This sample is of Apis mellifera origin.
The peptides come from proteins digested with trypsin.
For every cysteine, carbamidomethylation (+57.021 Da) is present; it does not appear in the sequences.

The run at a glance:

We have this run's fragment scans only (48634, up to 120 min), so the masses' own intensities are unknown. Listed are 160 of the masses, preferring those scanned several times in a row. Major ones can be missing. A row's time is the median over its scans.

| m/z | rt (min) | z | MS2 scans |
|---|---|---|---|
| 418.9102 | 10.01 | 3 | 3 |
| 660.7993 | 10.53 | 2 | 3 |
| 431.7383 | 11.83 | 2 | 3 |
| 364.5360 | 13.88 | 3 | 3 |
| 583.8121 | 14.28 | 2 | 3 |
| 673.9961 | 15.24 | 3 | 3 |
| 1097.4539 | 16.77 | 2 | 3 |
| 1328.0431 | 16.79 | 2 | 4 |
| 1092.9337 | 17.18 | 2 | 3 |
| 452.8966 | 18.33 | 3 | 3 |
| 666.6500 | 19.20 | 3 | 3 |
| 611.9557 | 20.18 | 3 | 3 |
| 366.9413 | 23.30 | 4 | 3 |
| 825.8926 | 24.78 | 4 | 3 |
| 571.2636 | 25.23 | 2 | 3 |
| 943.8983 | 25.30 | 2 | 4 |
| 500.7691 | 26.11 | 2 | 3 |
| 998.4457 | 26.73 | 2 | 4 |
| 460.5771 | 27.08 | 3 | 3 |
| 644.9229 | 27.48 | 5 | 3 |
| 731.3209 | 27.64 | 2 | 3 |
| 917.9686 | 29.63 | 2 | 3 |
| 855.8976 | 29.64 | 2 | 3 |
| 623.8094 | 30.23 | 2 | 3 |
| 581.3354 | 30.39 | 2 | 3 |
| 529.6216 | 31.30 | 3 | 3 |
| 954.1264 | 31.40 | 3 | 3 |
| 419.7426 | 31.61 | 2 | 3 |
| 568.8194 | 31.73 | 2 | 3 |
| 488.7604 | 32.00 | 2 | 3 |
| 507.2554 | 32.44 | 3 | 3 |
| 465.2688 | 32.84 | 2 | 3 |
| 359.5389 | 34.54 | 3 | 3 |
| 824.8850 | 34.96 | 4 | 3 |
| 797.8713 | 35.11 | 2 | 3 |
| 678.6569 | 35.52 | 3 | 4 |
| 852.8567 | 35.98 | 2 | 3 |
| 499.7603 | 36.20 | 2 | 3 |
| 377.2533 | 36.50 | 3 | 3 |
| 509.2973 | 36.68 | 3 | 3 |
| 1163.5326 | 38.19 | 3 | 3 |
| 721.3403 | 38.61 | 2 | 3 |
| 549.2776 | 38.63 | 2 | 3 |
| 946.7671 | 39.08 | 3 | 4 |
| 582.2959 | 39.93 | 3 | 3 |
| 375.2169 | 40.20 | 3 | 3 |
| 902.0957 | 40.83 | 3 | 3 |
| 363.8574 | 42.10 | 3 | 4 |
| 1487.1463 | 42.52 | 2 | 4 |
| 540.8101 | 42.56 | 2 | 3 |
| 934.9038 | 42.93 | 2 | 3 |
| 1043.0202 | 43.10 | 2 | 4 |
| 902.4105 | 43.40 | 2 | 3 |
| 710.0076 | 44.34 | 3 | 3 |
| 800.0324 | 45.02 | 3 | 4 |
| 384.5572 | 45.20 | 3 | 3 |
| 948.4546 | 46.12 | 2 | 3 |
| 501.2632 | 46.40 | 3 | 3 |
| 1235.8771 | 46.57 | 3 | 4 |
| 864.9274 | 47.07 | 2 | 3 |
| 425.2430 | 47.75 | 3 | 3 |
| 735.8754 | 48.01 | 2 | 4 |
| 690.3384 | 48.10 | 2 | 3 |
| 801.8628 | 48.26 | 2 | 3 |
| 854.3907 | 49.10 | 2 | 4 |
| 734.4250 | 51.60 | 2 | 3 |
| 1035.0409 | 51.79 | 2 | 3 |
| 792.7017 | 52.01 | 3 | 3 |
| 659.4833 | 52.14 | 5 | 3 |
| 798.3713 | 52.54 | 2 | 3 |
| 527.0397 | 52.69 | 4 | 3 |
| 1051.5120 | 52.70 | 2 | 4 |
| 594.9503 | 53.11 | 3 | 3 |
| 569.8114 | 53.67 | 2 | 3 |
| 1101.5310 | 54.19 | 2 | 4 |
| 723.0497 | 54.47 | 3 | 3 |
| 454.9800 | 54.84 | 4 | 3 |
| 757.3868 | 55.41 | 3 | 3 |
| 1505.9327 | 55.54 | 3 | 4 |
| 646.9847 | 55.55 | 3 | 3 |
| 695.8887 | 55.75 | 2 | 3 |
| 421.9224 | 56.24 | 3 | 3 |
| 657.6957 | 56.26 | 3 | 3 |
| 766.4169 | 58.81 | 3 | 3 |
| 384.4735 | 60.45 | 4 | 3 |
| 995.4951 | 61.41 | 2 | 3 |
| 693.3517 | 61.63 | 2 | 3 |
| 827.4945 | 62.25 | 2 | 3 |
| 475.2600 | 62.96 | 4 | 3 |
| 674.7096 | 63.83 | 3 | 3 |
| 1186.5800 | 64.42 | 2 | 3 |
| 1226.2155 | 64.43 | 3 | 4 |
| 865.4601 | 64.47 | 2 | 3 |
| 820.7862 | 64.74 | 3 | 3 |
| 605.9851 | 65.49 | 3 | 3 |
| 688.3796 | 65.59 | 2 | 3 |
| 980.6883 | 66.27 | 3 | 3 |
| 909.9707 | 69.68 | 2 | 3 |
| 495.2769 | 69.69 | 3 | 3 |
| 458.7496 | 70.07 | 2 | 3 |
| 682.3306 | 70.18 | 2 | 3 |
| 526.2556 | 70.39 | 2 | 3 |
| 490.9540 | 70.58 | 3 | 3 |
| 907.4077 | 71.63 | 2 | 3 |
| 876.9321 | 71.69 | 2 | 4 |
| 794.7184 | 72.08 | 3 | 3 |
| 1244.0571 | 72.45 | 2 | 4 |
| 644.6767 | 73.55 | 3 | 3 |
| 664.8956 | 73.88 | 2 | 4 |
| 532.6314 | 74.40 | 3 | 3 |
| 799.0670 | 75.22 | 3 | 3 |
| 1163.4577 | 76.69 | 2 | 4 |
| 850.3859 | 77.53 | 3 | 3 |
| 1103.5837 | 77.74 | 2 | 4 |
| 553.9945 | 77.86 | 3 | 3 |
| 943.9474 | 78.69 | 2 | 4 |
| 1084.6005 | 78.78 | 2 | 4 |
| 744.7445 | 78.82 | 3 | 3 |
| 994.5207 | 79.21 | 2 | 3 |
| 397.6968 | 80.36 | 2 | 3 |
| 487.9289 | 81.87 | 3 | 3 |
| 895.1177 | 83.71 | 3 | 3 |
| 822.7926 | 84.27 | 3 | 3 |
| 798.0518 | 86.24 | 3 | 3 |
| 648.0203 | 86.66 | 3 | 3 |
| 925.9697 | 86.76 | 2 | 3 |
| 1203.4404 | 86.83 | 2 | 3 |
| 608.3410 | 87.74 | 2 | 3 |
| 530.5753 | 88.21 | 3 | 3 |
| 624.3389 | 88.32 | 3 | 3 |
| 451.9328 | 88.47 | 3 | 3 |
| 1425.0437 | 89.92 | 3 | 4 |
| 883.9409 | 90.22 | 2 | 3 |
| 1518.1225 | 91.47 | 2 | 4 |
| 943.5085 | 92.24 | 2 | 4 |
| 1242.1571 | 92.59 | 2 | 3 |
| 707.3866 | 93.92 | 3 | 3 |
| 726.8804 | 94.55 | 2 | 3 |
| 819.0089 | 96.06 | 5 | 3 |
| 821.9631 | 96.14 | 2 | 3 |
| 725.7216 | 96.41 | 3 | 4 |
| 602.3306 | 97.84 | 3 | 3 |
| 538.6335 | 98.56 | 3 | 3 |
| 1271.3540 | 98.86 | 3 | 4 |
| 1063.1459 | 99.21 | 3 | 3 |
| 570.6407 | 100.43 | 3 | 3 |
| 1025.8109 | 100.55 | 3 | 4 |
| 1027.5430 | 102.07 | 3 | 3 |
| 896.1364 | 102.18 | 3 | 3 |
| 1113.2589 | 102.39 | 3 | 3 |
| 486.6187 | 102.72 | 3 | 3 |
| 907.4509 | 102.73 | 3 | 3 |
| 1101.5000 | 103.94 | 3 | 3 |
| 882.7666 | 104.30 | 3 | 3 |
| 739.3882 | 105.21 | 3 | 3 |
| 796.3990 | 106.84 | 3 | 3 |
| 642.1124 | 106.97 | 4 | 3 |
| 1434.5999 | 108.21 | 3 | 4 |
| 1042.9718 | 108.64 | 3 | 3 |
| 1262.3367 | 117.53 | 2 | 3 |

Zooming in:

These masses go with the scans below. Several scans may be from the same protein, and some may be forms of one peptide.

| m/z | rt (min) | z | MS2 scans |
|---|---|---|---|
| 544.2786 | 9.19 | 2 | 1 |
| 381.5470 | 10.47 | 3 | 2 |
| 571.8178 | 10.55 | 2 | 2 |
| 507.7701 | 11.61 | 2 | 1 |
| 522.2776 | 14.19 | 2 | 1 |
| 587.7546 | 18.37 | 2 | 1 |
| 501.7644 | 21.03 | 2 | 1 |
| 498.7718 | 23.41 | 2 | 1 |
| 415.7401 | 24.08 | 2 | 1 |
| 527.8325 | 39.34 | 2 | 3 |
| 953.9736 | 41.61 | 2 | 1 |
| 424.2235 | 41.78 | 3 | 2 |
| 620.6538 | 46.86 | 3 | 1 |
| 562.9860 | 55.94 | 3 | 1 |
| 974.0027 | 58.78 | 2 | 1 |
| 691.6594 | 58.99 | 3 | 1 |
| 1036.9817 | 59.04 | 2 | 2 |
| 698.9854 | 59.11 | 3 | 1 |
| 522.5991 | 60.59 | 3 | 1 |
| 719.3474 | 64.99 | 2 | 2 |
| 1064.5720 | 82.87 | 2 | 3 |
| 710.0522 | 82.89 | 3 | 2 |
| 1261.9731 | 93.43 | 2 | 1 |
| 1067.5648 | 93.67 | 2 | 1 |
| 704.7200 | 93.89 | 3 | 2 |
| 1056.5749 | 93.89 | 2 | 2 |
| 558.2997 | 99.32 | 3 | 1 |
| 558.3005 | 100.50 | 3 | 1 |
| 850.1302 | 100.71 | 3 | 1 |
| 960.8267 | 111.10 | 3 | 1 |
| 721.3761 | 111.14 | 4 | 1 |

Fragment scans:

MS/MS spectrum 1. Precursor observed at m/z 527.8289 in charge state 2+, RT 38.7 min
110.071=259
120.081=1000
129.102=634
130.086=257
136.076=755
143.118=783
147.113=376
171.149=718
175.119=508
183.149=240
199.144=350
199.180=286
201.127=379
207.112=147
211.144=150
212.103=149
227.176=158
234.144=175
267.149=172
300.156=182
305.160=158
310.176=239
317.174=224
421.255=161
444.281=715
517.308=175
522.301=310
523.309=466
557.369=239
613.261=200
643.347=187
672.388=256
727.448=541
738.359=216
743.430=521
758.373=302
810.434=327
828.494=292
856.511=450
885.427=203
Top hit: VVIADLPISK
How sure: near certain, 99%
Protein: 3-hydroxyacyl-CoA dehydrogenase type-2 (725274, A0A7M7G1R7)
Interpreted peaks:
m/z 147.113: y1
m/z 234.144: y2
m/z 444.281: y4
m/z 557.369: y5
m/z 672.388: y6
m/z 743.430: y7
m/z 856.511: y8
m/z 199.144: b2
m/z 129.102: y1-H2O
m/z 130.086: y1-NH3
m/z 171.149: a2
m/z 300.156: internal IAD

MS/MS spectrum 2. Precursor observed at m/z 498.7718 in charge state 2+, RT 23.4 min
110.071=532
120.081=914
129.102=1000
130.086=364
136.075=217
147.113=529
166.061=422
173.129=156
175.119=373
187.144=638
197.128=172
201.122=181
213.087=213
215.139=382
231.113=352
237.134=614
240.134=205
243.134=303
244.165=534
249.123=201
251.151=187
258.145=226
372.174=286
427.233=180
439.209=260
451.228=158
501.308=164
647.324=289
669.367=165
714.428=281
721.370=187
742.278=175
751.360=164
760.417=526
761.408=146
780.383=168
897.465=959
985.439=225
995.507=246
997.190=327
Top hit: VHLEELEK
How sure: near certain, 99%
Protein: Alpha-actinin, sarcomeric (LOC725782, A0A7M7MQ39)
Interpreted peaks:
m/z 147.113: y1
m/z 647.324: y5
m/z 897.465: y7
m/z 237.134: b2
m/z 240.134: b4 2+
m/z 129.102: y1-H2O
m/z 130.086: y1-NH3
m/z 258.145: y2-H2O
m/z 372.174: internal LEE
m/z 110.071: imm(H)

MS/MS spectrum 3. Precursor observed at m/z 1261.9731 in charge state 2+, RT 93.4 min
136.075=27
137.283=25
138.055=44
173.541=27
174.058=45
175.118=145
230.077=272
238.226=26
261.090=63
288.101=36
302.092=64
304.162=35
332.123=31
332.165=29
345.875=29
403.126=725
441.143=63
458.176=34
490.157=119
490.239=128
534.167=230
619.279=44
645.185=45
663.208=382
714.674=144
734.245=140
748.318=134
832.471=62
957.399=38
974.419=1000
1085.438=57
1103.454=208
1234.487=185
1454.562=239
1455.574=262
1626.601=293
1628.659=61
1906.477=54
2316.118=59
Top hit: [+42.0106]-MNDMEAYGDGYMEPEEEWER
How sure: near certain, 99%
Protein: Alpha-actinin, sarcomeric (LOC725782, A0A7M7MQ39)
Interpreted peaks:
m/z 175.118: y1
m/z 304.162: y2
m/z 490.239: y3
m/z 619.279: y4
m/z 748.318: y5
m/z 974.419: y7
m/z 1103.454: y8
m/z 1234.487: y9
m/z 1454.562: y11
m/z 174.058: b1
m/z 288.101: b2
m/z 403.126: b3
m/z 534.167: b4
m/z 663.208: b5
m/z 734.245: b6
m/z 957.399: y7-NH3
m/z 1085.438: y8-H2O
m/z 230.077: internal ND
m/z 261.090: internal ME
m/z 490.157: internal NDME
m/z 136.075: imm(Y)
m/z 1455.574: y11 M+1

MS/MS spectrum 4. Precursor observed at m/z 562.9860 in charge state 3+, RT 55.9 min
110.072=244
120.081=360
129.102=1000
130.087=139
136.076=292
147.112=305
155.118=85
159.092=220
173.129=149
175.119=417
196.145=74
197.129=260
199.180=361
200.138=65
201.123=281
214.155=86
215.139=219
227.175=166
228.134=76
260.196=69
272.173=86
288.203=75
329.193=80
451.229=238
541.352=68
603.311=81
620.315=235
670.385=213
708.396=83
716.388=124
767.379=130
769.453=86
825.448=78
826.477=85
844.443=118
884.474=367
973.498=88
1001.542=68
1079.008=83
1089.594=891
Top hit: ILAGDKPYILADELR
How sure: very likely, 90%
Protein: Alpha-actinin, sarcomeric (LOC725782, A0A7M7MQ39)
Interpreted peaks:
m/z 175.119: y1
m/z 288.203: y2
m/z 603.311: y5
m/z 716.388: y6
m/z 1089.594: y9
m/z 227.175: b2
m/z 199.180: a2
m/z 136.076: imm(Y)

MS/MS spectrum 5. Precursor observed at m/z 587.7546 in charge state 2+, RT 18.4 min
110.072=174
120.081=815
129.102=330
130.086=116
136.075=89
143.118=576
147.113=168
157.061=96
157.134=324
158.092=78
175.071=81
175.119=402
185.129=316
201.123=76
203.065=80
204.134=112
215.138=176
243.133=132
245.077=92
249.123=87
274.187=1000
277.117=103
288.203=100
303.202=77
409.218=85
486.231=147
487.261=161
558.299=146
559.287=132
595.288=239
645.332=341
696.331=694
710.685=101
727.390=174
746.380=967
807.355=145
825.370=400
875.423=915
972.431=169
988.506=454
Top hit: SDFETGEAYR
How sure: near certain, 99%
Protein: Uncharacterized protein LOC412774 isoform X1 (LOC412774, A0A7M7R5Z4)
Interpreted peaks:
m/z 175.119: y1
m/z 409.218: y3
m/z 595.288: y5
m/z 696.331: y6
m/z 825.370: y7
m/z 972.431: y8
m/z 203.065: b2
m/z 158.092: y1-NH3
m/z 807.355: y7-H2O
m/z 175.071: a2
m/z 120.081: imm(F)
m/z 136.075: imm(Y)

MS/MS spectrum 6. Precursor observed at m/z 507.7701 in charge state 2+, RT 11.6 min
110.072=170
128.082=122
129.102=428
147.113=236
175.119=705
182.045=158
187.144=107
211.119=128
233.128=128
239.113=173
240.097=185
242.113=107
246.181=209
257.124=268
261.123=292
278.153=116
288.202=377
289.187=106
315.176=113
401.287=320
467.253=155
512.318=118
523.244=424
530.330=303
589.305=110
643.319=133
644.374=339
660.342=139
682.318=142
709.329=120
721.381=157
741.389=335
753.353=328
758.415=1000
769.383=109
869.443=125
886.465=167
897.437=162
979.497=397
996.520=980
Top hit: QQNNELLR
How sure: near certain, 99%
Protein: Alpha-actinin, sarcomeric (LOC725782, A0A7M7MQ39)
Interpreted peaks:
m/z 175.119: y1
m/z 288.202: y2
m/z 401.287: y3
m/z 530.330: y4
m/z 644.374: y5
m/z 758.415: y6
m/z 257.124: b2
m/z 512.318: y4-H2O
m/z 741.389: y6-NH3
m/z 869.443: y7-NH3
m/z 239.113: b2-H2O
m/z 240.097: b2-NH3
m/z 709.329: b6-H2O

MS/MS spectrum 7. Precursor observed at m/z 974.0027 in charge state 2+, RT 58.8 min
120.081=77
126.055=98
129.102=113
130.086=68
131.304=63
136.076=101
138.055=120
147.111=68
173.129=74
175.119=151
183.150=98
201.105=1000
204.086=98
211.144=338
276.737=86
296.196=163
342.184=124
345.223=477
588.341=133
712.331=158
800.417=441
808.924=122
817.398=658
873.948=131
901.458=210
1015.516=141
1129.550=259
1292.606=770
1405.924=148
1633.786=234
Top hit: LSLPLMYNNTPDKDGLR
How sure: near certain, 99%
Protein: 3-hydroxyacyl-CoA dehydrogenase type-2 (725274, A0A7M7G1R7)
Interpreted peaks:
m/z 175.119: y1
m/z 345.223: y3
m/z 588.341: y5
m/z 800.417: y7
m/z 901.458: y8
m/z 1015.516: y9
m/z 1129.550: y10
m/z 1292.606: y11
m/z 712.331: y12 2+
m/z 1633.786: y14
m/z 817.398: y14 2+
m/z 873.948: y15 2+
m/z 296.196: b3-H2O
m/z 173.129: a2
m/z 183.150: internal LP-CO
m/z 211.144: internal LP
m/z 342.184: internal PLM
m/z 136.076: imm(Y)

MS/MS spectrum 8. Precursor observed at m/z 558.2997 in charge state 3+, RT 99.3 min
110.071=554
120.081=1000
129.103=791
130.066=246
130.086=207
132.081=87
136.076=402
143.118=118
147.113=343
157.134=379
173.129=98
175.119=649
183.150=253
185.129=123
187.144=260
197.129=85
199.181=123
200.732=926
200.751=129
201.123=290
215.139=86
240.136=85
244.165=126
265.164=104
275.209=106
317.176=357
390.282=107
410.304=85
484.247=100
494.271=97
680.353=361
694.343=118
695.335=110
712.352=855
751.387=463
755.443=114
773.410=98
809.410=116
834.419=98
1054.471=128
Top hit: RPTEIDPIAWATFR
How sure: near certain, 99%
Protein: Uncharacterized protein LOC412774 isoform X1 (LOC412774, A0A7M7R5Z4)
Interpreted peaks:
m/z 175.119: y1
m/z 494.271: y4
m/z 680.353: y5
m/z 751.387: y6
m/z 484.247: b4
m/z 712.352: b6
m/z 809.410: b7
m/z 694.343: b6-H2O
m/z 695.335: b6-NH3
m/z 120.081: imm(F)

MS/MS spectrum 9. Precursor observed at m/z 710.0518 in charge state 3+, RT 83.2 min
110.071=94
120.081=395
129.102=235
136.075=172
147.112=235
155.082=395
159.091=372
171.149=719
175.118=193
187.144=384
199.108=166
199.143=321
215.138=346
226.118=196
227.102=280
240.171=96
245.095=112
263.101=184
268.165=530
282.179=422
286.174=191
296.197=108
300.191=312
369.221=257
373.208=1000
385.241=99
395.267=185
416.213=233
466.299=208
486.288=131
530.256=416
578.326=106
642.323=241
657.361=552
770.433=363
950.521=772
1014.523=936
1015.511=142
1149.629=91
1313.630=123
Top hit: VVTIAPGIFDTPM[+15.9949]LGNLPEK
How sure: very likely, 90%
Protein: 3-hydroxyacyl-CoA dehydrogenase type-2 (725274, A0A7M7G1R7)
Interpreted peaks:
m/z 147.112: y1
m/z 373.208: y3
m/z 486.288: y4
m/z 657.361: y6
m/z 770.433: y7
m/z 1014.523: y9
m/z 199.143: b2
m/z 300.191: b3
m/z 129.102: y1-H2O
m/z 950.521: y9-CH4SO
m/z 282.179: b3-H2O
m/z 395.267: b4-H2O
m/z 466.299: b5-H2O
m/z 171.149: a2
m/z 155.082: internal PG
m/z 187.144: internal TI-CO
m/z 199.108: internal TP
m/z 215.138: internal TI
m/z 226.118: internal APG
m/z 227.102: internal PE
m/z 245.095: internal PM[+15.9949]
m/z 263.101: internal FD
m/z 268.165: internal PGI
m/z 286.174: internal TIA
m/z 385.241: internal VTIA
m/z 530.256: internal PGIFD
m/z 642.323: internal PM[+15.9949]LGNL
m/z 120.081: imm(F)

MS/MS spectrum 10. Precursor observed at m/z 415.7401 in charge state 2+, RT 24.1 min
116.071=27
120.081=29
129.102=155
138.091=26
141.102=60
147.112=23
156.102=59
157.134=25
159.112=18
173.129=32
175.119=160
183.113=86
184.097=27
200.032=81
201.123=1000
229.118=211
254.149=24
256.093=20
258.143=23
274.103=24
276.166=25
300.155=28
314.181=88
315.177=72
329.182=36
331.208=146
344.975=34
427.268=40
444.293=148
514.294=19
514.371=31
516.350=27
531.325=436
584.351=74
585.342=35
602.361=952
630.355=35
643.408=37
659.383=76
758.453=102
Top hit: DLASIGVR
How sure: near certain, 99%
Protein: 3-hydroxyacyl-CoA dehydrogenase type-2 (725274, A0A7M7G1R7)
Interpreted peaks:
m/z 175.119: y1
m/z 331.208: y3
m/z 444.293: y4
m/z 531.325: y5
m/z 602.361: y6
m/z 229.118: b2
m/z 300.155: b3
m/z 314.181: y3-NH3
m/z 427.268: y4-NH3
m/z 514.294: y5-NH3
m/z 584.351: y6-H2O
m/z 201.123: a2
m/z 258.143: internal SIG
m/z 329.182: internal ASIG

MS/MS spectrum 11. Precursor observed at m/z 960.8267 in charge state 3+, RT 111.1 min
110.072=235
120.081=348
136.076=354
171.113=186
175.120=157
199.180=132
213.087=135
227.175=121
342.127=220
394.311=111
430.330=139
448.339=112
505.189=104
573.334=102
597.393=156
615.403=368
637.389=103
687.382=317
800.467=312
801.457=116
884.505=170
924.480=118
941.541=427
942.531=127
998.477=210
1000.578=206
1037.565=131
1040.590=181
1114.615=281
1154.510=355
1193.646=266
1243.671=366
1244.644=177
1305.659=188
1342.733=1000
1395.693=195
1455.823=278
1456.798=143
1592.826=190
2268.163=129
Top hit: LGTPDEYAQLAEHIVENSLLNGEVIR
How sure: very likely, 90%
Protein: 3-hydroxyacyl-CoA dehydrogenase type-2 (725274, A0A7M7G1R7)
Interpreted peaks:
m/z 175.120: y1
m/z 573.334: y5
m/z 687.382: y6
m/z 800.467: y7
m/z 1000.578: y9
m/z 1114.615: y10
m/z 1243.671: y11
m/z 1342.733: y12
m/z 1455.823: y13
m/z 2268.163: y20
m/z 171.113: b2
m/z 199.180: internal LL-CO
m/z 213.087: internal PD
m/z 227.175: internal LL
m/z 342.127: internal PDE
m/z 505.189: internal PDEY
m/z 110.072: imm(H)
m/z 136.076: imm(Y)

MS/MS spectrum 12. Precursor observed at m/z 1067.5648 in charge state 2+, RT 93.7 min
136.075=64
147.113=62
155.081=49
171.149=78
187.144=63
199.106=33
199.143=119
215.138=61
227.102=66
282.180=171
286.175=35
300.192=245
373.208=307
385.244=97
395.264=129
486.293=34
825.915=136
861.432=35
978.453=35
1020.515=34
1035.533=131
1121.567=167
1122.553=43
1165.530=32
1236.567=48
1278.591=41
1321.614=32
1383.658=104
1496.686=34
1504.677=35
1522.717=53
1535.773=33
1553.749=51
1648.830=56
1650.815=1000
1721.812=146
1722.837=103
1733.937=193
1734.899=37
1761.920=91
Top hit: no peptide assigned

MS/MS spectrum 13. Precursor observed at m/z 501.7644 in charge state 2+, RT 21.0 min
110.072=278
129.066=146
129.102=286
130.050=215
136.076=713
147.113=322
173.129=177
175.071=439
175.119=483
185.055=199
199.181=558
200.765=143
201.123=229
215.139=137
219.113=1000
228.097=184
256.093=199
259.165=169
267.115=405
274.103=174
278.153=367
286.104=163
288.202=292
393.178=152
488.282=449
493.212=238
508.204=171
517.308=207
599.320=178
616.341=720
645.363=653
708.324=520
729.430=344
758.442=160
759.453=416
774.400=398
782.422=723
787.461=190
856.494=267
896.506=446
Top hit: DGTLQAELR
How sure: near certain, 99%
Protein: Alpha-actinin, sarcomeric (LOC725782, A0A7M7MQ39)
Interpreted peaks:
m/z 175.119: y1
m/z 288.202: y2
m/z 488.282: y4
m/z 616.341: y5
m/z 729.430: y6
m/z 274.103: b3
m/z 256.093: b3-H2O

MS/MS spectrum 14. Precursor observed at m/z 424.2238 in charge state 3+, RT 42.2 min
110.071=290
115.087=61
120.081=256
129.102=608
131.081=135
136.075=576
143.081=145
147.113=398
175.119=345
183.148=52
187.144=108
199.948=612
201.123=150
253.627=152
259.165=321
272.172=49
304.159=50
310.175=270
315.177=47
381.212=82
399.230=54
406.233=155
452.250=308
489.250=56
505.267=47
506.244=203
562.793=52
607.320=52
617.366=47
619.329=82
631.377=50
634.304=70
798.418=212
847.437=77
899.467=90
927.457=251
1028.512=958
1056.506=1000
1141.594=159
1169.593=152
Top hit: HRPDLIDYNK
How sure: near certain, 99%
Protein: Alpha-actinin, sarcomeric (LOC725782, A0A7M7MQ39)
Interpreted peaks:
m/z 147.113: y1
m/z 131.081: y2 2+
m/z 489.250: y8 2+
m/z 506.244: b4
m/z 253.627: b4 2+
m/z 619.329: b5
m/z 847.437: b7
m/z 129.102: y1-H2O
m/z 505.267: internal LIDY
m/z 110.071: imm(H)
m/z 136.075: imm(Y)
Probably co-isolated: RLENEREELAAAYK, charge 4, m/z 423.72; its peaks: y2 310.175, y3 381.212, y4 452.250, b6 798.418, b7 927.457, b8 1056.506, b9 1169.593

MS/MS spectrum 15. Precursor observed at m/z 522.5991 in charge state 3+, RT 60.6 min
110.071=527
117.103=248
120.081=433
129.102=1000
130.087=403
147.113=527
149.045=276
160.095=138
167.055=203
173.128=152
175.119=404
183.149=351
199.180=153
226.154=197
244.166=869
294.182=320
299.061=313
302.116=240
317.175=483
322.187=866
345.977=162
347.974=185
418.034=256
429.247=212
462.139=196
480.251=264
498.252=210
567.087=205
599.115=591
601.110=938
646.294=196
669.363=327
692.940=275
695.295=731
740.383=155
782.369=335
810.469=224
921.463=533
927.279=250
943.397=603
Top hit: KAGTAIESIEEDFR
How sure: very likely, 90%
Protein: Alpha-actinin, sarcomeric (LOC725782, A0A7M7MQ39)
Interpreted peaks:
m/z 175.119: y1
m/z 322.187: y2
m/z 695.295: y5
m/z 429.247: b5
m/z 120.081: b3-H2O 2+
m/z 740.383: b8-H2O

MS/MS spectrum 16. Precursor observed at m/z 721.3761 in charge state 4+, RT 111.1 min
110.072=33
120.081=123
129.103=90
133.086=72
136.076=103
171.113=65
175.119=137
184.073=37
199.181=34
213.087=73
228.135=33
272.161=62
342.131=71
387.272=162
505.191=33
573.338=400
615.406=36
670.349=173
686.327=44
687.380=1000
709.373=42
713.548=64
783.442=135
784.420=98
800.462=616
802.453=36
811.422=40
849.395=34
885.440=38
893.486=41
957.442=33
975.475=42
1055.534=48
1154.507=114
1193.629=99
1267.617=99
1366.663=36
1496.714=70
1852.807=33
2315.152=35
Top hit: LGTPDEYAQLAEHIVENSLLNGEVIR isolated at M+2
How sure: very likely, 90%
Protein: 3-hydroxyacyl-CoA dehydrogenase type-2 (725274, A0A7M7G1R7)
Interpreted peaks:
m/z 175.119: y1
m/z 387.272: y3
m/z 573.338: y5
m/z 687.380: y6
m/z 800.462: y7
m/z 171.113: b2
m/z 272.161: b3
m/z 670.349: y6-NH3
m/z 783.442: y7-NH3
m/z 957.442: b9-H2O
m/z 975.475: b18-H2O 2+
m/z 213.087: internal PD
m/z 228.135: internal LN
m/z 342.131: internal PDE
m/z 505.191: internal PDEY
m/z 110.072: imm(H)
m/z 136.076: imm(Y)

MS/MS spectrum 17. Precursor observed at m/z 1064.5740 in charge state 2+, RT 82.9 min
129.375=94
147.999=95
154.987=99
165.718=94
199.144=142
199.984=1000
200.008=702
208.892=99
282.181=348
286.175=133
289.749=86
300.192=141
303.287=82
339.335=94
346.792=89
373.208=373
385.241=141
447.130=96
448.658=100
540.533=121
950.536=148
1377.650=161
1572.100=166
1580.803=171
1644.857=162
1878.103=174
The same neutral mass as scan 9, at another charge and at about the same time. The peaks in common include scan 9's b2, b3 and y3.
Top hit: VVTIAPGIFDTPM[+15.9949]LGNLPEK
How sure: very likely, 90%
Protein: 3-hydroxyacyl-CoA dehydrogenase type-2 (725274, A0A7M7G1R7)
Interpreted peaks:
m/z 373.208: y3
m/z 199.144: b2
m/z 300.192: b3
m/z 950.536: y9-CH4SO
m/z 282.181: b3-H2O
m/z 286.175: internal TIA
m/z 385.241: internal VTIA

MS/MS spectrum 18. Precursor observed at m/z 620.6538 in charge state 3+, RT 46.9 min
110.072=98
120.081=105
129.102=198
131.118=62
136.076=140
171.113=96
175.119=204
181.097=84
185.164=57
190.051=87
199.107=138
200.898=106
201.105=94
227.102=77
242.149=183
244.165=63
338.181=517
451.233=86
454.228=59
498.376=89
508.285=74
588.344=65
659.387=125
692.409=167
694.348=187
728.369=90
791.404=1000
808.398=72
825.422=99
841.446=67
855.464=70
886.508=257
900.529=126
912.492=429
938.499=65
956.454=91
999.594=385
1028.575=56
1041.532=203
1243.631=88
Top hit: MPPYKGPNAIPGALDYR
How sure: very likely, 90%
Protein: Alpha-actinin, sarcomeric (LOC725782, A0A7M7MQ39)
Interpreted peaks:
m/z 175.119: y1
m/z 338.181: y2
m/z 694.348: y6
m/z 791.404: y7
m/z 1243.631: y12
m/z 956.454: b9
m/z 201.105: a2
m/z 242.149: internal GAL
m/z 454.228: internal PGALD
m/z 136.076: imm(Y)

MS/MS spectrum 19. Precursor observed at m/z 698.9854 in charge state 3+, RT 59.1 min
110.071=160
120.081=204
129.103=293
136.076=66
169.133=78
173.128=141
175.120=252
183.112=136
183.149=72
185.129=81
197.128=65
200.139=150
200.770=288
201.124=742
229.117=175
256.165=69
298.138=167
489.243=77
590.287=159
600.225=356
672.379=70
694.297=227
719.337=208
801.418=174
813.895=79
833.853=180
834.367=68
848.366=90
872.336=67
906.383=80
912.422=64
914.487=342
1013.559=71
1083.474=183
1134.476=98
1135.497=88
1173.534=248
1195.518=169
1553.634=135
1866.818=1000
Top hit: DISIINEDPDLEETANER with a sodium ion in place of a proton (+21.982 Da) (unlocalised)
How sure: very likely, 90%
Protein: Sodium/hydrogen exchanger 9B2 isoform X1 (LOC410780, A0A7M7MWH6)
Interpreted peaks:
m/z 175.120: y1
m/z 489.243: y4
m/z 590.287: y5
m/z 719.337: y6
m/z 848.366: y7
m/z 1173.534: y10
m/z 1553.634: y13
m/z 833.853: y14 2+
m/z 1866.818: y16
m/z 229.117: b2
m/z 1134.476: b10
m/z 298.138: b3-H2O
m/z 201.124: a2

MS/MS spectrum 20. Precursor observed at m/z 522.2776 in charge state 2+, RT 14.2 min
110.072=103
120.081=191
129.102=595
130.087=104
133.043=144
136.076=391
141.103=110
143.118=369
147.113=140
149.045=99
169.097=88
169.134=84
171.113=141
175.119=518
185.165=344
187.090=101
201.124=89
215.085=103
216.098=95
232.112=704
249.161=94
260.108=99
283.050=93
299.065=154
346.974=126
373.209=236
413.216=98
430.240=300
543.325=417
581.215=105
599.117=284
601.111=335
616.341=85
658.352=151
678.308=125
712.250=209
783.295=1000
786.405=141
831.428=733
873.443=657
Top hit: AVSGADLPSAR
How sure: near certain, 99%
Protein: Uncharacterized protein LOC412774 isoform X1 (LOC412774, A0A7M7R5Z4)
Interpreted peaks:
m/z 175.119: y1
m/z 430.240: y4
m/z 543.325: y5
m/z 658.352: y6
m/z 786.405: y8
m/z 873.443: y9
m/z 171.113: b2
m/z 413.216: y4-NH3
m/z 143.118: a2
m/z 216.098: internal SGA

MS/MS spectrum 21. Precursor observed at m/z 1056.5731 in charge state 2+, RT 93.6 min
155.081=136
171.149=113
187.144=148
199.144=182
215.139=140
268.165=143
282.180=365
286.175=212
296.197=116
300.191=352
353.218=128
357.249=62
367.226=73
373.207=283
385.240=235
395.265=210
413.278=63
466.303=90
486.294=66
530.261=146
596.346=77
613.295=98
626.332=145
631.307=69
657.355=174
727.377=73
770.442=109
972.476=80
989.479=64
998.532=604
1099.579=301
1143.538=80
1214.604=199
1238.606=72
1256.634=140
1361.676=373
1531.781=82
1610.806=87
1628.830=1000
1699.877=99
Relative to scan 17, this peptide measures about 16.00 Da lighter. Shared peaks include scan 17's b2, b3 and y3.
Top hit: VVTIAPGIFDTPMLGNLPEK
How sure: near certain, 99%
Protein: 3-hydroxyacyl-CoA dehydrogenase type-2 (725274, A0A7M7G1R7)
Interpreted peaks:
m/z 373.207: y3
m/z 486.294: y4
m/z 657.355: y6
m/z 770.442: y7
m/z 998.532: y9
m/z 1099.579: y10
m/z 1214.604: y11
m/z 1361.676: y12
m/z 1531.781: y14
m/z 1628.830: y15
m/z 1699.877: y16
m/z 199.144: b2
m/z 300.191: b3
m/z 413.278: b4
m/z 282.180: b3-H2O
m/z 395.265: b4-H2O
m/z 466.303: b5-H2O
m/z 171.149: a2
m/z 155.081: internal PG
m/z 187.144: internal TI-CO
m/z 215.139: internal TI
m/z 268.165: internal PGI
m/z 286.175: internal TIA
m/z 530.261: internal PGIFD
m/z 626.332: internal PMLGNL
m/z 631.307: internal PGIFDT

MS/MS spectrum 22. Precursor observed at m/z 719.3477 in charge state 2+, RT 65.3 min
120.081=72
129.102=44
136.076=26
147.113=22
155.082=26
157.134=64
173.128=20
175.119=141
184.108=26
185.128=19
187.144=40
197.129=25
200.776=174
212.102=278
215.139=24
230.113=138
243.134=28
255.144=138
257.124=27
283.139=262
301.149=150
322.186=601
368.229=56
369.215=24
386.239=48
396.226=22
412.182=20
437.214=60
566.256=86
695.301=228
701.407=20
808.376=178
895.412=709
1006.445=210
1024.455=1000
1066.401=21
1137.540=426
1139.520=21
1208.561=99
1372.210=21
Compared with scan 15, the neutral mass is about 128.09 Da lighter. Recurring here: scan 15's y1, y2 and y5. Shifted by that mass: that scan's b5 to 301.149 (b4 here).
Top hit: AGTAIESIEEDFR
How sure: near certain, 99%
Protein: Alpha-actinin, sarcomeric (LOC725782, A0A7M7MQ39)
Interpreted peaks:
m/z 175.119: y1
m/z 322.186: y2
m/z 437.214: y3
m/z 566.256: y4
m/z 695.301: y5
m/z 808.376: y6
m/z 895.412: y7
m/z 1024.455: y8
m/z 1137.540: y9
m/z 230.113: b3
m/z 301.149: b4
m/z 1006.445: y8-H2O
m/z 212.102: b3-H2O
m/z 283.139: b4-H2O
m/z 396.226: b5-H2O
m/z 157.134: internal AI-CO
m/z 185.128: internal AI
m/z 215.139: internal IE-CO
m/z 243.134: internal IE
m/z 120.081: imm(F)

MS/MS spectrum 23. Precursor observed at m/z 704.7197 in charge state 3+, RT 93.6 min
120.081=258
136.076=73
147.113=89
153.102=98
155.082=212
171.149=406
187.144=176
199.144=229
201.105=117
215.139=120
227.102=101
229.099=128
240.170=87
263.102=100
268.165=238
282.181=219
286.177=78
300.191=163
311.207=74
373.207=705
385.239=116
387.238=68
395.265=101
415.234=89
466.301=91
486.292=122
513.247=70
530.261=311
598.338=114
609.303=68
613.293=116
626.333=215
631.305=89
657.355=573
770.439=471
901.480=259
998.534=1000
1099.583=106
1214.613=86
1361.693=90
The same neutral mass as scan 21, at another charge and at about the same time. Shared peaks include that scan's b3, y3, y4, y6, y7, y9, y10 and y11.
Top hit: VVTIAPGIFDTPMLGNLPEK
How sure: near certain, 99%
Protein: 3-hydroxyacyl-CoA dehydrogenase type-2 (725274, A0A7M7G1R7)
Interpreted peaks:
m/z 147.113: y1
m/z 373.207: y3
m/z 486.292: y4
m/z 657.355: y6
m/z 770.439: y7
m/z 901.480: y8
m/z 998.534: y9
m/z 1099.583: y10
m/z 1214.613: y11
m/z 199.144: b2
m/z 300.191: b3
m/z 282.181: b3-H2O
m/z 395.265: b4-H2O
m/z 466.301: b5-H2O
m/z 171.149: a2
m/z 155.082: internal PG
m/z 187.144: internal TI-CO
m/z 201.105: internal PM-CO
m/z 215.139: internal TI
m/z 227.102: internal PE
m/z 229.099: internal PM
m/z 263.102: internal FD
m/z 268.165: internal PGI
m/z 286.177: internal TIA
m/z 415.234: internal PGIF
m/z 513.247: internal PMLGN
m/z 530.261: internal PGIFD
m/z 626.333: internal PMLGNL
m/z 631.305: internal PGIFDT
m/z 120.081: imm(F)

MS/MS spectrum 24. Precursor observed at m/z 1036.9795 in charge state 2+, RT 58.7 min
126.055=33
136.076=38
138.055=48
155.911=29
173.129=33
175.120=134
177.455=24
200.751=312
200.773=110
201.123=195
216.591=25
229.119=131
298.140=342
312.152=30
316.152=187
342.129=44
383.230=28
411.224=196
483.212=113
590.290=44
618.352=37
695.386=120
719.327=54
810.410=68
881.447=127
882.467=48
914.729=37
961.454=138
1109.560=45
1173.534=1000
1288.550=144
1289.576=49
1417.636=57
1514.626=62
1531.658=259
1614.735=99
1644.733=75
Against scan 19, the neutral mass is about 21.99 Da lighter. The peaks in common include that scan's b2, y1, y5, y6 and y10. Moved by the same mass: scan 19's y13 to 1531.658.
Top hit: DISIINEDPDLEETANER
How sure: very likely, 90%
Protein: Sodium/hydrogen exchanger 9B2 isoform X1 (LOC410780, A0A7M7MWH6)
Interpreted peaks:
m/z 175.120: y1
m/z 590.290: y5
m/z 719.327: y6
m/z 961.454: y8
m/z 1173.534: y10
m/z 1288.550: y11
m/z 1531.658: y13
m/z 1644.733: y14
m/z 229.119: b2
m/z 316.152: b3
m/z 1514.626: y13-NH3
m/z 298.140: b3-H2O
m/z 411.224: b4-H2O
m/z 201.123: a2
m/z 342.129: internal EDP

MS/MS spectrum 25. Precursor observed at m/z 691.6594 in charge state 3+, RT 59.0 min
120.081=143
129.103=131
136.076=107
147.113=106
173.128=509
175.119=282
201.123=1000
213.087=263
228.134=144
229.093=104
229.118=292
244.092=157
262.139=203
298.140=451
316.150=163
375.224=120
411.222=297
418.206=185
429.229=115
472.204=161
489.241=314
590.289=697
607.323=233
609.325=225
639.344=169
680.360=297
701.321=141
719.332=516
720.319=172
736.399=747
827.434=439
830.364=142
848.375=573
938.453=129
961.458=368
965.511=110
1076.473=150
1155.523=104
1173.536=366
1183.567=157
Same neutral mass as scan 24, in a different charge state and at about the same time. Shared peaks include that scan's b2, b3, y1, y5, y6, y8 and y10.
Top hit: DISIINEDPDLEETANER
How sure: near certain, 99%
Protein: Sodium/hydrogen exchanger 9B2 isoform X1 (LOC410780, A0A7M7MWH6)
Interpreted peaks:
m/z 175.119: y1
m/z 418.206: y3
m/z 489.241: y4
m/z 590.289: y5
m/z 719.332: y6
m/z 848.375: y7
m/z 961.458: y8
m/z 1173.536: y10
m/z 229.118: b2
m/z 316.150: b3
m/z 701.321: y6-H2O
m/z 830.364: y7-H2O
m/z 1155.523: y10-H2O
m/z 298.140: b3-H2O
m/z 411.222: b4-H2O
m/z 201.123: a2
m/z 213.087: internal DP
m/z 228.134: internal IN
m/z 244.092: internal NE
m/z 472.204: internal INED
Probably co-isolated: SLNNQFASFIDK, charge 2, m/z 692.35; its peaks: y1 147.113, y2 262.139, y3 375.224, y5 609.325, y6 680.360, y7 827.434, y10 1183.567

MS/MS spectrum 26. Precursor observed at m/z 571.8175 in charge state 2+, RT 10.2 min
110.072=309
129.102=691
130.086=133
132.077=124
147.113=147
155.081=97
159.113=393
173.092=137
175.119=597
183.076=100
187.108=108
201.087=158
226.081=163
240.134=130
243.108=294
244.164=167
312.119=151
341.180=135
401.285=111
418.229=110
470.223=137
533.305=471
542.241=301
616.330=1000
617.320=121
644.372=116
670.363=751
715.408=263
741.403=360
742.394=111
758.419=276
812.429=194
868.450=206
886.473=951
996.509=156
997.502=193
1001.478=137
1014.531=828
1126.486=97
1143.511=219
Compared with scan 6, this peptide measures about 128.09 Da heavier. The peaks in common include that scan's y1, y3, y5 and y6.
Top hit: KQQNNELLR
How sure: near certain, 99%
Protein: Alpha-actinin, sarcomeric (LOC725782, A0A7M7MQ39)
Interpreted peaks:
m/z 175.119: y1
m/z 401.285: y3
m/z 644.372: y5
m/z 758.419: y6
m/z 886.473: y7
m/z 1014.531: y8
m/z 997.502: y8-NH3
m/z 240.134: b2-NH3

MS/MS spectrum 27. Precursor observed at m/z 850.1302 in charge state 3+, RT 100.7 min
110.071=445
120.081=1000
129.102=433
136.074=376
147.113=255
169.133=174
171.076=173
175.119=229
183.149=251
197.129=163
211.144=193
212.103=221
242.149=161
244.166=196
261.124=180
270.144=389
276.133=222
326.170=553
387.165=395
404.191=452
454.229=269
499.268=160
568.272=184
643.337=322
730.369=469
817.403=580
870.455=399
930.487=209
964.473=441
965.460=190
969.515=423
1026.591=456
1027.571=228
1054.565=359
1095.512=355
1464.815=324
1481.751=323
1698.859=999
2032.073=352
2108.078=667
Top hit: QFQIPGGLENPYTTLTALDLTKK
How sure: toss-up, 60%
Alternative assignments: another sequence or form (toss-up, 40%)
Protein: Alpha-actinin, sarcomeric (LOC725782, A0A7M7MQ39), if the peptide is right
Interpreted peaks:
m/z 147.113: y1
m/z 1464.815: y13
m/z 2032.073: y19
m/z 276.133: b2
m/z 404.191: b3
m/z 129.102: y1-H2O
m/z 387.165: b3-NH3
m/z 499.268: b4-H2O
m/z 212.103: internal PGG
m/z 454.229: internal LENP
m/z 568.272: internal PGGLEN
m/z 120.081: imm(F)
m/z 136.074: imm(Y)

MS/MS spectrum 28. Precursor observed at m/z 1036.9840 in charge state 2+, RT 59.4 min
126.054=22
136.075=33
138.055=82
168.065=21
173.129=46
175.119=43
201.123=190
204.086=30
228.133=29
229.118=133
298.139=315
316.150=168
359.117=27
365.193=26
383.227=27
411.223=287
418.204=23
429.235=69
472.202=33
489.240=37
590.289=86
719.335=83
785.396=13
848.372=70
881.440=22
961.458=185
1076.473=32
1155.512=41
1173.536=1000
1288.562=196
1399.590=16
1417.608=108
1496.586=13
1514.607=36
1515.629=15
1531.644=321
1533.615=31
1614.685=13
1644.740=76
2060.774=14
Same neutral mass as scan 25, at another charge and at about the same time. The peaks in common include that scan's y1, y3, y4, y5, y6, y7, y8 and y10.
Top hit: DISIINEDPDLEETANER
How sure: near certain, 99%
Protein: Sodium/hydrogen exchanger 9B2 isoform X1 (LOC410780, A0A7M7MWH6)
Interpreted peaks:
m/z 175.119: y1
m/z 418.204: y3
m/z 489.240: y4
m/z 590.289: y5
m/z 719.335: y6
m/z 848.372: y7
m/z 961.458: y8
m/z 1173.536: y10
m/z 1288.562: y11
m/z 1417.608: y12
m/z 1531.644: y13
m/z 1644.740: y14
m/z 229.118: b2
m/z 316.150: b3
m/z 429.235: b4
m/z 785.396: b7
m/z 1399.590: y12-H2O
m/z 1514.607: y13-NH3
m/z 298.139: b3-H2O
m/z 411.223: b4-H2O
m/z 201.123: a2
m/z 228.133: internal IN
m/z 359.117: internal NED
m/z 472.202: internal INED

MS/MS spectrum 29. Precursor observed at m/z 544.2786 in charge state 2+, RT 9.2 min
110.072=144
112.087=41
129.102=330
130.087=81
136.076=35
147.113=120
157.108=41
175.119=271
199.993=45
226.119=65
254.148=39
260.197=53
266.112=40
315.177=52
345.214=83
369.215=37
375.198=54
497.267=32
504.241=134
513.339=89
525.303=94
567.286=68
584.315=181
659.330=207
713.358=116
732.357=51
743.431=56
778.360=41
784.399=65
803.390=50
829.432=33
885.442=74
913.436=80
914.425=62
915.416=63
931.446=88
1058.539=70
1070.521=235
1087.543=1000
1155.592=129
Top hit: RQALDEAER
How sure: near certain, 99%
Protein: Alpha-actinin, sarcomeric (LOC725782, A0A7M7MQ39)
Interpreted peaks:
m/z 175.119: y1
m/z 375.198: y3
m/z 504.241: y4
m/z 732.357: y6
m/z 803.390: y7
m/z 931.446: y8
m/z 584.315: b5
m/z 713.358: b6
m/z 784.399: b7
m/z 913.436: b8
m/z 157.108: y1-H2O
m/z 914.425: y8-NH3
m/z 567.286: b5-NH3
m/z 885.442: a8
m/z 1087.543: prec
m/z 112.087: imm(R-NH3)

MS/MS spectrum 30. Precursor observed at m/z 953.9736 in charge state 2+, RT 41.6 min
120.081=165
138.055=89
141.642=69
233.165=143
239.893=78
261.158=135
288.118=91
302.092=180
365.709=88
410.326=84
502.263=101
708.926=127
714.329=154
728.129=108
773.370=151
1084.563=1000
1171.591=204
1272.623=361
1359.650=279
Top hit: LFTDASTSPLTSPSPETR
How sure: very likely, 90%
Protein: Uncharacterized protein LOC412774 isoform X1 (LOC412774, A0A7M7R5Z4)
Interpreted peaks:
m/z 502.263: y4
m/z 773.370: y7
m/z 1084.563: y10
m/z 1171.591: y11
m/z 1272.623: y12
m/z 1359.650: y13
m/z 261.158: b2
m/z 233.165: a2
m/z 288.118: internal TDA
m/z 120.081: imm(F)

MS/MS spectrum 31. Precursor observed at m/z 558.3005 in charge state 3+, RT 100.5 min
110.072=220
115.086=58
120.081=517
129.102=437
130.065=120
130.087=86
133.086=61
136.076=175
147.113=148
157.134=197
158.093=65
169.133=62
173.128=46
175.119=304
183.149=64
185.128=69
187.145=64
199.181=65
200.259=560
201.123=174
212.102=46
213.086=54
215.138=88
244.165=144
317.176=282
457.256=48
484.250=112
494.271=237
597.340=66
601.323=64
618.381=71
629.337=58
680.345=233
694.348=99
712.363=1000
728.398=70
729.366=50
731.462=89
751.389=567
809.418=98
Same precursor as scan 8. Shared peaks include scan 8's b4, b6, b7, y1, y4, y5 and y6.
Top hit: RPTEIDPIAWATFR
How sure: near certain, 99%
Protein: Uncharacterized protein LOC412774 isoform X1 (LOC412774, A0A7M7R5Z4)
Interpreted peaks:
m/z 175.119: y1
m/z 494.271: y4
m/z 680.345: y5
m/z 751.389: y6
m/z 484.250: b4
m/z 597.340: b5
m/z 712.363: b6
m/z 809.418: b7
m/z 158.093: y1-NH3
m/z 694.348: b6-H2O
m/z 157.134: internal IA-CO
m/z 185.128: internal IA
m/z 213.086: internal DP
m/z 120.081: imm(F)

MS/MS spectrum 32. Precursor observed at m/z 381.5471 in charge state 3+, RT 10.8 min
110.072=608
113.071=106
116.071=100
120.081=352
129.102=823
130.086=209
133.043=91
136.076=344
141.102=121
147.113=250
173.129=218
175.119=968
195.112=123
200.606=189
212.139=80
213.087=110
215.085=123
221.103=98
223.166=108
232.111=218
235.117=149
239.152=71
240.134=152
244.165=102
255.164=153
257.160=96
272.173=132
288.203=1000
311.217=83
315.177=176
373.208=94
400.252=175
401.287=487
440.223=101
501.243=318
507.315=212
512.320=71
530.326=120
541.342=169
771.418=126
Relative to scan 6, the neutral mass is about 128.09 Da heavier. Shared peaks include that scan's y1, y2, y3 and y4.
Top hit: KQQNNELLR
How sure: near certain, 99%
Protein: Alpha-actinin, sarcomeric (LOC725782, A0A7M7MQ39)
Interpreted peaks:
m/z 175.119: y1
m/z 288.203: y2
m/z 401.287: y3
m/z 530.326: y4
m/z 257.160: b2
m/z 512.320: y4-H2O
m/z 239.152: b2-H2O
m/z 240.134: b2-NH3

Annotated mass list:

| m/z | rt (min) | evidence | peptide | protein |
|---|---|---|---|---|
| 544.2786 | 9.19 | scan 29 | RQALDEAER | Alpha-actinin, sarcomeric (A0A7M7MQ39) |
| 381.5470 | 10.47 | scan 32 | KQQNNELLR | Alpha-actinin, sarcomeric (A0A7M7MQ39) |
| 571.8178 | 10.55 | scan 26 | KQQNNELLR | Alpha-actinin, sarcomeric (A0A7M7MQ39) |
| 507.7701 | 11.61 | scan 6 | QQNNELLR | Alpha-actinin, sarcomeric (A0A7M7MQ39) |
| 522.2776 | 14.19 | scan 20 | AVSGADLPSAR | Uncharacterized protein LOC412774 isoform X1 (A0A7M7R5Z4) |
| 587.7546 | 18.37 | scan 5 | SDFETGEAYR | Uncharacterized protein LOC412774 isoform X1 (A0A7M7R5Z4) |
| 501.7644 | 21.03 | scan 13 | DGTLQAELR | Alpha-actinin, sarcomeric (A0A7M7MQ39) |
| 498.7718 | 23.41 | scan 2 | VHLEELEK | Alpha-actinin, sarcomeric (A0A7M7MQ39) |
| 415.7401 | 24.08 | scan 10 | DLASIGVR | 3-hydroxyacyl-CoA dehydrogenase type-2 (A0A7M7G1R7) |
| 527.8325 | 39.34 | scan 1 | VVIADLPISK | 3-hydroxyacyl-CoA dehydrogenase type-2 (A0A7M7G1R7) |
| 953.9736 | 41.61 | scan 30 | LFTDASTSPLTSPSPETR | Uncharacterized protein LOC412774 isoform X1 (A0A7M7R5Z4) |
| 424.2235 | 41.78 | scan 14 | HRPDLIDYNK | Alpha-actinin, sarcomeric (A0A7M7MQ39) |
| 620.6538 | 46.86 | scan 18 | MPPYKGPNAIPGALDYR | Alpha-actinin, sarcomeric (A0A7M7MQ39) |
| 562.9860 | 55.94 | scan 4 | ILAGDKPYILADELR | Alpha-actinin, sarcomeric (A0A7M7MQ39) |
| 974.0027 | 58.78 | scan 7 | LSLPLMYNNTPDKDGLR | 3-hydroxyacyl-CoA dehydrogenase type-2 (A0A7M7G1R7) |
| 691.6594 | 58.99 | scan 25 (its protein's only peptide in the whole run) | DISIINEDPDLEETANER | Sodium/hydrogen exchanger 9B2 isoform X1 (A0A7M7MWH6) (rests on one peptide) |
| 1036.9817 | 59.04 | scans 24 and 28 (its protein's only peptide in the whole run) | DISIINEDPDLEETANER | Sodium/hydrogen exchanger 9B2 isoform X1 (A0A7M7MWH6) (rests on one peptide) |
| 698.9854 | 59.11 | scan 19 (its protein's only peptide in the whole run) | DISIINEDPDLEETANER, carrying a sodium ion in place of a proton (+21.982 Da) at an undetermined site | Sodium/hydrogen exchanger 9B2 isoform X1 (A0A7M7MWH6) (rests on one peptide) |
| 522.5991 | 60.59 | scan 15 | KAGTAIESIEEDFR | Alpha-actinin, sarcomeric (A0A7M7MQ39) |
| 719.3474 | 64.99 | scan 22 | AGTAIESIEEDFR | Alpha-actinin, sarcomeric (A0A7M7MQ39) |
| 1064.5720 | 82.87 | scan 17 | VVTIAPGIFDTPM[+15.9949]LGNLPEK | 3-hydroxyacyl-CoA dehydrogenase type-2 (A0A7M7G1R7) |
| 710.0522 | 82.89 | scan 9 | VVTIAPGIFDTPM[+15.9949]LGNLPEK | 3-hydroxyacyl-CoA dehydrogenase type-2 (A0A7M7G1R7) |
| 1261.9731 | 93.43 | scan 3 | [+42.0106]-MNDMEAYGDGYMEPEEEWER | Alpha-actinin, sarcomeric (A0A7M7MQ39) |
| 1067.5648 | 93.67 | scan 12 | no label | - |
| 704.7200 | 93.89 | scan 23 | VVTIAPGIFDTPMLGNLPEK | 3-hydroxyacyl-CoA dehydrogenase type-2 (A0A7M7G1R7) |
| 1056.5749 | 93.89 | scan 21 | VVTIAPGIFDTPMLGNLPEK | 3-hydroxyacyl-CoA dehydrogenase type-2 (A0A7M7G1R7) |
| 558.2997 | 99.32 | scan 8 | RPTEIDPIAWATFR | Uncharacterized protein LOC412774 isoform X1 (A0A7M7R5Z4) |
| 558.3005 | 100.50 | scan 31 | RPTEIDPIAWATFR | Uncharacterized protein LOC412774 isoform X1 (A0A7M7R5Z4) |
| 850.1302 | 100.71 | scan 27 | QFQIPGGLENPYTTLTALDLTKK (uncertain) | Alpha-actinin, sarcomeric (A0A7M7MQ39), if the peptide is right |
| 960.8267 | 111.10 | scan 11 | LGTPDEYAQLAEHIVENSLLNGEVIR | 3-hydroxyacyl-CoA dehydrogenase type-2 (A0A7M7G1R7) |
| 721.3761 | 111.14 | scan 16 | LGTPDEYAQLAEHIVENSLLNGEVIR isolated at M+2 | 3-hydroxyacyl-CoA dehydrogenase type-2 (A0A7M7G1R7) |

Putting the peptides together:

- Scans 1, 7, 9, 10, 11, 16, 17, 21 and 23: 5 peptides of 3-hydroxyacyl-CoA dehydrogenase type-2 (725274, A0A7M7G1R7). These scans cover residues 30-39, 124-140, 178-205 and 220-245 of its 254 residues.
- Scans 2, 3, 4, 6, 13, 14, 15, 18, 22, 26, 29 and 32: 11 peptides of Alpha-actinin, sarcomeric (LOC725782, A0A7M7MQ39). These scans cover residues 1-20, 46-59, 185-194, 523-531, 644-661, 712-719, 864-878 and 893-909 of its 921 residues. Scan 27 may belong here too.
- Scans 5, 8, 20, 30 and 31: 4 peptides of Uncharacterized protein LOC412774 isoform X1 (LOC412774, A0A7M7R5Z4). These scans cover residues 154-171, 278-288, 881-890 and 1138-1151 of its 1399 residues.